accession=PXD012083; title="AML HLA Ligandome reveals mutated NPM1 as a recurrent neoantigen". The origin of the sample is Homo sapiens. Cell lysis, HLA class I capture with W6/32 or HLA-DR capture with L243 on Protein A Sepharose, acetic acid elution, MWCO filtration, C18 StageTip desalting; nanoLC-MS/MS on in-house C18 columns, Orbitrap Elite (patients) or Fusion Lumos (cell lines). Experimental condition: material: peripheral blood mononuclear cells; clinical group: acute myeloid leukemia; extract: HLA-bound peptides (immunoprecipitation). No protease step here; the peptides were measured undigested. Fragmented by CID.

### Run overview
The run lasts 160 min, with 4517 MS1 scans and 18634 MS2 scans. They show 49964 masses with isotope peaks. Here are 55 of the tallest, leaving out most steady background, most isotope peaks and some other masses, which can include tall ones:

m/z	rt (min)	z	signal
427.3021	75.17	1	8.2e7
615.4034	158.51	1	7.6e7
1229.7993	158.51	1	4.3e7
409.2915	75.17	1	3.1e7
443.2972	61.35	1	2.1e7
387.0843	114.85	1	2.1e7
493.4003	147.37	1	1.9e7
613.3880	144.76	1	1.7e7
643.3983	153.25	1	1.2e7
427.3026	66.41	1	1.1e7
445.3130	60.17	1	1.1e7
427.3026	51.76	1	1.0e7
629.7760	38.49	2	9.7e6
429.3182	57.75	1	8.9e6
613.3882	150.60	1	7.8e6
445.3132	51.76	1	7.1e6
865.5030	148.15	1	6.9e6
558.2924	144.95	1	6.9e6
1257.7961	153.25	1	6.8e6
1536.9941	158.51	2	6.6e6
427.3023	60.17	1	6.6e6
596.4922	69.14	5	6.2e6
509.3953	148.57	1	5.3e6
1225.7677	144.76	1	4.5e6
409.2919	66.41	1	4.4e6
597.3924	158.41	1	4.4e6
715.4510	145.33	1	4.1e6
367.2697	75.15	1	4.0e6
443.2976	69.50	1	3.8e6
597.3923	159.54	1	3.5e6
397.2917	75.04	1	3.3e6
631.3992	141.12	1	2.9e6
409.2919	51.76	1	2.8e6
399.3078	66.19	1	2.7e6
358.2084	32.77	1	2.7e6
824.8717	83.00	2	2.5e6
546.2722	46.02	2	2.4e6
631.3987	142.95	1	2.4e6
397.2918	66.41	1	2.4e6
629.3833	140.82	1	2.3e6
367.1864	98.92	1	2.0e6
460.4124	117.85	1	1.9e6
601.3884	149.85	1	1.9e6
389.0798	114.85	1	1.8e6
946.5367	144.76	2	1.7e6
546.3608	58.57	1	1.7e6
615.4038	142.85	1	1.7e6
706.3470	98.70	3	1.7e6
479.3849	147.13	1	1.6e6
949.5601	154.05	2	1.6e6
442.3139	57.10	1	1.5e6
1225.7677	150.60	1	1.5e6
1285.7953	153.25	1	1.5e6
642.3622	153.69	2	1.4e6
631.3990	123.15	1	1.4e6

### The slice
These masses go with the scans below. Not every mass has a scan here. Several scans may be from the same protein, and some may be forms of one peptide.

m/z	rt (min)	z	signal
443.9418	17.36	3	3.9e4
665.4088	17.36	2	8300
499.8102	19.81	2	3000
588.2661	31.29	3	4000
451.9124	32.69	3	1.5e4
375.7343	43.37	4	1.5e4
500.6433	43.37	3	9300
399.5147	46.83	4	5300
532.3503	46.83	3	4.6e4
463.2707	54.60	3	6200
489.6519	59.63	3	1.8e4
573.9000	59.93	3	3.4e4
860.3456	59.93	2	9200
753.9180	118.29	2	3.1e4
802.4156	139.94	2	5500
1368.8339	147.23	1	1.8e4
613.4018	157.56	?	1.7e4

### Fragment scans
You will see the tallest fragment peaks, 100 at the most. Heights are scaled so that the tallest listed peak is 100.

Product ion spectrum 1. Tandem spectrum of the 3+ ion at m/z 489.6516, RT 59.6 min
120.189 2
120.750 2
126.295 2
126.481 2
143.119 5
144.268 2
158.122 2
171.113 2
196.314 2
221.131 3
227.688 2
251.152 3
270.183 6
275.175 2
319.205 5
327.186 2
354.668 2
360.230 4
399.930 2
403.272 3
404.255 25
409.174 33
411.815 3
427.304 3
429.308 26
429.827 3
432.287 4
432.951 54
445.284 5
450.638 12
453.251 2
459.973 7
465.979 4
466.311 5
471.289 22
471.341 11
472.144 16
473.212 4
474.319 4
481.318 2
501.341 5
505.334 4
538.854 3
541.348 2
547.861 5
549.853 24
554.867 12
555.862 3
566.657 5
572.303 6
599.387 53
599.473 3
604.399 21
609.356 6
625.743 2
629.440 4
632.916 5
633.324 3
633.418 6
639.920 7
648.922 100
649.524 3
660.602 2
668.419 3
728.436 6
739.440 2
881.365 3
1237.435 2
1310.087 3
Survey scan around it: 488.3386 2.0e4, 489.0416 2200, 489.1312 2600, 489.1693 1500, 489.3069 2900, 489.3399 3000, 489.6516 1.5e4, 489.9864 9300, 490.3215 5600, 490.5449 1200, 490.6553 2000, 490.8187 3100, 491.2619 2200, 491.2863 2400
Marked peaks:
- y5, 501.341
- y6, 629.440
- y10²⁺, 549.853
- y11²⁺, 599.387
- y11³⁺, 399.930
- y12²⁺, 648.922
- y12³⁺, 432.951
- b2, 171.113
- b3, 270.183
- b7, 739.440
- b12²⁺, 632.916
- y10-NH3²⁺, 541.348
- a2, 143.119
- internal KGKI, 427.304
- b12²⁺ 13C, 633.418
Proposed peptides:
1. GIVVNKQVKGKILA: 95%

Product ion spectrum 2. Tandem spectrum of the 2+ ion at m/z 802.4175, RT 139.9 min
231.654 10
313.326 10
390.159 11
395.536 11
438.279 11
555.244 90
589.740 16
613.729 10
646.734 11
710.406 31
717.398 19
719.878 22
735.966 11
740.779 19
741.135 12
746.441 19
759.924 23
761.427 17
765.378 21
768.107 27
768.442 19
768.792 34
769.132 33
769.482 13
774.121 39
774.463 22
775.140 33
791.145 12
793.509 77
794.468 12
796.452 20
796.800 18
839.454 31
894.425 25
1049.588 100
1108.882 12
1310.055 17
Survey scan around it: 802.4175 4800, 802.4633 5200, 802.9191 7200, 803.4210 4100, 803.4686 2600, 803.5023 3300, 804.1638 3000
Marked peaks:
- y4, 555.244
- y6, 765.378
- y7, 894.425
- b6, 710.406
- b7, 839.454
- b9, 1049.588
- b12²⁺, 719.878
Proposed peptides:
1. KEPELLEPIPYEF: 90%

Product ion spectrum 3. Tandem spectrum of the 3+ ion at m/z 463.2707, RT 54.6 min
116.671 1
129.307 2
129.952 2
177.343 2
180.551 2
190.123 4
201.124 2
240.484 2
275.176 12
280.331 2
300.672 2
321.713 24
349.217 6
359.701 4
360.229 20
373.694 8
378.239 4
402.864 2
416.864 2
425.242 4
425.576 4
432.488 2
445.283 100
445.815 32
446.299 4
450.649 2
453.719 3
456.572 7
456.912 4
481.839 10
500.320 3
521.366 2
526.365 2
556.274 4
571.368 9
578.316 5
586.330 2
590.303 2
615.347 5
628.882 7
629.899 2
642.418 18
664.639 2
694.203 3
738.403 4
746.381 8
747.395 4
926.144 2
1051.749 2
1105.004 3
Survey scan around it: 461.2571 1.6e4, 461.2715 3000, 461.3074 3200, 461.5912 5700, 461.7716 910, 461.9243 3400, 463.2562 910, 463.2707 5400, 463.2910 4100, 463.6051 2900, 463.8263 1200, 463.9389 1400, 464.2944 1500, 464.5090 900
Marked peaks:
- y4, 446.299
- y6, 642.418
- y6²⁺, 321.713
- y11²⁺, 571.368
- y12²⁺, 628.882
- b5, 590.303
- b7, 746.381
- b7²⁺, 373.694
Proposed peptides:
1. MDKSKGVPVISVK: 90%

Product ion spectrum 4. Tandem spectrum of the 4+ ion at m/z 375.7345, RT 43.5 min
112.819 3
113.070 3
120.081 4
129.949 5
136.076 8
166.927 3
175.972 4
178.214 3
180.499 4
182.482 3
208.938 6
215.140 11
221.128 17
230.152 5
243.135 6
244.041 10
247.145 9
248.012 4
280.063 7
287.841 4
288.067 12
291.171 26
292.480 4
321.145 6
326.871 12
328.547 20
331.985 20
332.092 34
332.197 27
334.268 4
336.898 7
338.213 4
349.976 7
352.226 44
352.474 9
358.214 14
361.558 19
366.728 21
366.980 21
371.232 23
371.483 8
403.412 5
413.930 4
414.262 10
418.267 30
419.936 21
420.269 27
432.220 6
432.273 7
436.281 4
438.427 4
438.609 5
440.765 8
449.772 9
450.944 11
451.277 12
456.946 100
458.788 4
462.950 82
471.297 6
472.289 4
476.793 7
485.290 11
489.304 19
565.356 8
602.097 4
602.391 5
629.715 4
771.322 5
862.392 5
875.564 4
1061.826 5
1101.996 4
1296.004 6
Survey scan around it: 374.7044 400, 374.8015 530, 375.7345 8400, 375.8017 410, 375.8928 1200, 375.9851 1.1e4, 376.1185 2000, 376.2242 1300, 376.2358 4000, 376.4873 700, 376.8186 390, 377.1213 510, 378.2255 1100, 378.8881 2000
Marked peaks:
- y4, 418.267
- y5, 489.304
- y6, 602.391
- y11²⁺, 565.356
- y12³⁺, 419.936
- y13³⁺, 462.950
- b2, 243.135
- b3, 371.232
- b8²⁺, 449.772
- b10³⁺, 361.558
- y5-H2O, 471.297
- b8-H2O²⁺, 440.765
- a2, 215.140
- parent-NH3⁴⁺, 371.483
- y12³⁺ 13C, 420.269
Proposed peptides:
1. LEKAKAKELATKLG: 90%

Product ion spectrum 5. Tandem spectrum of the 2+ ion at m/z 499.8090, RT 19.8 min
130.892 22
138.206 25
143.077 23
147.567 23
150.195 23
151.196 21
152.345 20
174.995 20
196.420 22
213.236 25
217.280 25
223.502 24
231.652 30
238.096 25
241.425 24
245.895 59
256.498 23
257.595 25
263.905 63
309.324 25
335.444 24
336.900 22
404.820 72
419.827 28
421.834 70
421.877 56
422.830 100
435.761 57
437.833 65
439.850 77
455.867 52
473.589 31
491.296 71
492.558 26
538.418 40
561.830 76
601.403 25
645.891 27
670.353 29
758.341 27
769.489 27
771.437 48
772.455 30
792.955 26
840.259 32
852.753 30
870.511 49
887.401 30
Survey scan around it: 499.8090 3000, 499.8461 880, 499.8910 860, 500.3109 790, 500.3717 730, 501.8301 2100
Marked peaks: none made
Proposed peptides: none found

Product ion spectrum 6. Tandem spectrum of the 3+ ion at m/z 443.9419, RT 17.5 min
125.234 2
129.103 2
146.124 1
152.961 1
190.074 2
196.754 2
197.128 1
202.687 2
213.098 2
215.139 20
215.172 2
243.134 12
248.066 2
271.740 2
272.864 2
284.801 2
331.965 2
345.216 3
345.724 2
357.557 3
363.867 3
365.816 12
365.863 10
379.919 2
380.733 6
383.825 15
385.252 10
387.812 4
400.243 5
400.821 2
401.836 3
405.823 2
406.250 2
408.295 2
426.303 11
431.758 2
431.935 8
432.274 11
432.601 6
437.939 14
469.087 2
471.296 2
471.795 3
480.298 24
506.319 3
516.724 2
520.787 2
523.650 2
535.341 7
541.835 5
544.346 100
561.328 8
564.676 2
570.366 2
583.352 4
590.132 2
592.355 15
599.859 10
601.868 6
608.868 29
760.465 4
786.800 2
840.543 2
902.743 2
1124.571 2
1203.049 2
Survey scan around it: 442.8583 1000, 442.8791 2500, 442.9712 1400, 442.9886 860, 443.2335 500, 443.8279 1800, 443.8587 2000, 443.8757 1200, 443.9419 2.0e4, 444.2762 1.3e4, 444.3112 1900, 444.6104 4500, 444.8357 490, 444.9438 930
Relative to scan 4, this peptide measures about 170.11 Da lighter. Recurring here: scan 4's b2. Shifted by that mass, divided by the ion's charge: scan 4's y11²⁺ to 480.298 (y9²⁺ here), y13³⁺ to 406.250 (y11³⁺ here).
Marked peaks:
- y5, 561.328
- y6²⁺, 345.216
- y7, 760.465
- y7²⁺, 380.733
- y9²⁺, 480.298
- y10²⁺, 544.346
- y11²⁺, 608.868
- y11³⁺, 406.250
- b2, 243.134
- b5, 570.366
- b7²⁺, 385.252
- b9²⁺, 506.319
- b10²⁺, 541.835
- b11²⁺, 592.355
- y1-H2O, 129.103
- y9-H2O²⁺, 471.296
- y10-H2O²⁺, 535.341
- y11-H2O²⁺, 599.859
- b11-H2O²⁺, 583.352
- a2, 215.139
- parent-H2O³⁺, 437.939
Proposed peptides:
1. LEKAKAKELATK: 99%

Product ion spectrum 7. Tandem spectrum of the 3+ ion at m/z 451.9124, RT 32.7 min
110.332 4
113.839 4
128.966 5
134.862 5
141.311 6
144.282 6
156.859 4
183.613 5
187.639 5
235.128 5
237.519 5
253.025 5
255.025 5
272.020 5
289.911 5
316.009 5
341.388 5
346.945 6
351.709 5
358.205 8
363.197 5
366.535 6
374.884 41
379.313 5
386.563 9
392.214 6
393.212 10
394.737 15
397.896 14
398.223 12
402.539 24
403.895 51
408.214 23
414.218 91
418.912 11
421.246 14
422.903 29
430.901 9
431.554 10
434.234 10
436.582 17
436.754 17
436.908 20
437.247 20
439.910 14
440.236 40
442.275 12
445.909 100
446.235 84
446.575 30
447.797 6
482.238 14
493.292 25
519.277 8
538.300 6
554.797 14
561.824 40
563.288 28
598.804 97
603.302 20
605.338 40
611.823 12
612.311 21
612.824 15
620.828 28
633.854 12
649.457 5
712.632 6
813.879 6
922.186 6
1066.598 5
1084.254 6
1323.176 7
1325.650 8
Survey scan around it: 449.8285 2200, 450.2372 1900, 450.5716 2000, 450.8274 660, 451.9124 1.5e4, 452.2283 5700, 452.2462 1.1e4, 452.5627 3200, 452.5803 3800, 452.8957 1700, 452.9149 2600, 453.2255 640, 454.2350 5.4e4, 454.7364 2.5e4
Marked peaks:
- y8²⁺, 436.754
- y9²⁺, 493.292
- y10²⁺, 561.824
- y10³⁺, 374.884
- y11²⁺, 605.338
- y11³⁺, 403.895
- y12²⁺, 633.854
- y12³⁺, 422.903
- b5, 482.238
- b10²⁺, 519.277
- b11²⁺, 554.797
- b12²⁺, 611.823
- b12-NH3²⁺, 603.302
- parent-H2O³⁺, 445.909
- parent-NH3³⁺, 446.235
Proposed peptides:
1. SGSHLAAREKANL: 99%

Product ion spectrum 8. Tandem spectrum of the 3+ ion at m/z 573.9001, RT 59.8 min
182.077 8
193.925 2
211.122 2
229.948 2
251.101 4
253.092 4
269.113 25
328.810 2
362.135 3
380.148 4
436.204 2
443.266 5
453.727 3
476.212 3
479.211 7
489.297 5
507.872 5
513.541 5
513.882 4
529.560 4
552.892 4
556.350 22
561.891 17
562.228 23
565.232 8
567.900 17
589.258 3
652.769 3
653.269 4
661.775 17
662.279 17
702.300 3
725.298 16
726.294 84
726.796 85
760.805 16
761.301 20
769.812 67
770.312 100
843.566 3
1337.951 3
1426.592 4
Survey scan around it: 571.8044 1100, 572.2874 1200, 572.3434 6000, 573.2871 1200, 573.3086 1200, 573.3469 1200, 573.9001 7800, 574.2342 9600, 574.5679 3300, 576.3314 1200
Marked peaks:
- y2, 269.113
- b2, 253.092
- b9²⁺, 479.211
- b12²⁺, 661.775
- b13²⁺, 726.294
- b14²⁺, 769.812
- y2-H2O, 251.101
- y3-H2O, 380.148
- y13-H2O²⁺, 725.298
- b12-H2O²⁺, 652.769
- b14-H2O²⁺, 760.805
- b14-NH3²⁺, 761.301
- parent-H2O³⁺, 567.900
- b12-H2O²⁺ 13C, 653.269
- b12²⁺ 13C, 662.279
- b13²⁺ 13C, 726.796
- b14²⁺ 13C, 770.312
Proposed peptides:
1. DHPSGGSYRDSYESY: 90%

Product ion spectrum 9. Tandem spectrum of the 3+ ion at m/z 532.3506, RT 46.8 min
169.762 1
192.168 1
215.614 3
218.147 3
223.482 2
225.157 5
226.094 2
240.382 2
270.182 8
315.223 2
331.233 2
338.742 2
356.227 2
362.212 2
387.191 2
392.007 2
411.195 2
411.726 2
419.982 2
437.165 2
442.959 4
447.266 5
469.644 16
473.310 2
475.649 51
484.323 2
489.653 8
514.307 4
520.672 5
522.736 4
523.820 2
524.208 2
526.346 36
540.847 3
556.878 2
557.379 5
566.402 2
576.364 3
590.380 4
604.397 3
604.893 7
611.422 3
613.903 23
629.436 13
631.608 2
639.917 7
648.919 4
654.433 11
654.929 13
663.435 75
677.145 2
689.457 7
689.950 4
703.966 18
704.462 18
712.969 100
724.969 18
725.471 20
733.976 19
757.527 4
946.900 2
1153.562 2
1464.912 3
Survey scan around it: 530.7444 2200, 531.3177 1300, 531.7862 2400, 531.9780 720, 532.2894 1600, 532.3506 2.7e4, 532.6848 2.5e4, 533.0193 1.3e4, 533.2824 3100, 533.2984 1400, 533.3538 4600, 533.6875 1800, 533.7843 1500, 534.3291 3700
Against scan 1, the neutral mass is about 128.10 Da heavier. Recurring here: scan 1's b3. Shifted by that mass, divided by the ion's charge: that scan's y5 to 629.436 (y6 here), y6 to 757.527 (y7 here), y10²⁺ to 613.903 (y11²⁺ here), y11²⁺ to 663.435 (y12²⁺ here), y12²⁺ to 712.969 (y13²⁺ here).
Marked peaks:
- y2, 218.147
- y3, 331.233
- y6, 629.436
- y6²⁺, 315.223
- y7, 757.527
- y10²⁺, 556.878
- y11²⁺, 613.903
- y12²⁺, 663.435
- y13²⁺, 712.969
- y13³⁺, 475.649
- b3, 270.182
- b11²⁺, 576.364
- b13²⁺, 689.457
- b14²⁺, 724.969
- y9-NH3²⁺, 484.323
- y12-NH3²⁺, 654.929
- y13-NH3²⁺, 704.462
- parent-H2O³⁺, 526.346
- internal KQV, 356.227
- b14²⁺ 13C, 725.471
Proposed peptides:
1. GIVVNKQVKGKILAK: 99%

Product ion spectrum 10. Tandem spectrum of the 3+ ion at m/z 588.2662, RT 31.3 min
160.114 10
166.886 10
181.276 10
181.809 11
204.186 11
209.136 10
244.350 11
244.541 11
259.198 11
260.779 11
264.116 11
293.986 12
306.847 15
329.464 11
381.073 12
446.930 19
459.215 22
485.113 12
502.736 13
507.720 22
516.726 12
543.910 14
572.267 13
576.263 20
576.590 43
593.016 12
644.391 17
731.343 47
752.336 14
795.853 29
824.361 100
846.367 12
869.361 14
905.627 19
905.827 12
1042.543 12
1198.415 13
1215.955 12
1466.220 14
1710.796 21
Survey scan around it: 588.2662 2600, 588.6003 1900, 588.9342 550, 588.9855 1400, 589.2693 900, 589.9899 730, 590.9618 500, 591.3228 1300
Marked peaks:
- y8, 731.343
- y9²⁺, 459.215
- y10²⁺, 502.736
- b12, 846.367
- b13²⁺, 516.726
- b18²⁺, 752.336
- b19²⁺, 795.853
- b20²⁺, 824.361
- b13-H2O²⁺, 507.720
Proposed peptides:
1. KSGGGGGGGGSSWGGRSNSGP: 90%

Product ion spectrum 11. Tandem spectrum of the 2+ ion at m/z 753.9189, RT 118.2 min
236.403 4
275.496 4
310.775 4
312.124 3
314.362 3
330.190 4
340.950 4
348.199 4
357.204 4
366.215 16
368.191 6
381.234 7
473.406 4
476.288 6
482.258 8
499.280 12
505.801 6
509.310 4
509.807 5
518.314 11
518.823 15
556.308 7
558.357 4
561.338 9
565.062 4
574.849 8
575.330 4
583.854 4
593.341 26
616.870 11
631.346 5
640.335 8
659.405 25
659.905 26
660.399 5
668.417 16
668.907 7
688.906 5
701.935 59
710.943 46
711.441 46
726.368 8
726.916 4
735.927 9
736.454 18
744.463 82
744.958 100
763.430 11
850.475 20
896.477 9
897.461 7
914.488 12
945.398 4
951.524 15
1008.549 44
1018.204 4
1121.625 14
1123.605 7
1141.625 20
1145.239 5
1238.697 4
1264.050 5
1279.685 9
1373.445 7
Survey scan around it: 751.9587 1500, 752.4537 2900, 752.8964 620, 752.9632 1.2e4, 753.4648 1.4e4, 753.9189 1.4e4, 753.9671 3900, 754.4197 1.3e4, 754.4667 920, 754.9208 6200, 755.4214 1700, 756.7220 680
Marked peaks:
- y3, 366.215
- y5, 593.341
- y8, 850.475
- y9, 951.524
- y10, 1008.549
- y11, 1121.625
- y13, 1279.685
- b5, 499.280
- b6, 556.308
- b10, 914.488
- b12, 1141.625
- y3-H2O, 348.199
- y13-H2O²⁺, 631.346
- b4-H2O, 368.191
- b5-NH3, 482.258
- b7-NH3, 640.335
- b8-H2O, 726.368
- b10-H2O, 896.477
- b10-NH3, 897.461
- b12-H2O, 1123.605
Proposed peptides:
1. NLSALGTSGIQVHPI: 99%

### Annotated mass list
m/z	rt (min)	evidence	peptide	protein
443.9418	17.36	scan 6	LEKAKAKELATK	RPL7A
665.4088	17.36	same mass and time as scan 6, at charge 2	LEKAKAKELATK	RPL7A
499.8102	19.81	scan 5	unlabelled	-
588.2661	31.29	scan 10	KSGGGGGGGGSSWGGRSNSGP	HNRNPA0
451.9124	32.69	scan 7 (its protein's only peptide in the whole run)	SGSHLAAREKANL	CAT (rests on one peptide)
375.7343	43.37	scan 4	LEKAKAKELATKLG	RPL7A
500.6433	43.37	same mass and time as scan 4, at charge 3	LEKAKAKELATKLG	RPL7A
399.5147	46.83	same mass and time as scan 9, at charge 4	GIVVNKQVKGKILAK	RPL21
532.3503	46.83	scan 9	GIVVNKQVKGKILAK	RPL21
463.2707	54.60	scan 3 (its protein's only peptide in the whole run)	MDKSKGVPVISVK	SAFB (rests on one peptide)
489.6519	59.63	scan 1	GIVVNKQVKGKILA	RPL21
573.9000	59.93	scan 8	DHPSGGSYRDSYESY	RBMX (or a close relative)
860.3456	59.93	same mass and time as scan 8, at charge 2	DHPSGGSYRDSYESY	RBMX (or a close relative)
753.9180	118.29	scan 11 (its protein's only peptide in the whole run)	NLSALGTSGIQVHPI	SP1 (rests on one peptide)
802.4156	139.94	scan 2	KEPELLEPIPYEF	RPL21
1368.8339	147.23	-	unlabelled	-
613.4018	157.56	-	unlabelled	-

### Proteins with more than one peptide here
- Scans 1, 2 and 9: 3 peptides of Large ribosomal subunit protein eL21 (RPL21, P46778). These scans cover residues 73-87 and 146-158 of its 160 residues.
- Scans 4 and 6: 2 peptides of Large ribosomal subunit protein eL8 (RPL7A, P62424). These scans cover residues 253-266 of its 266 residues.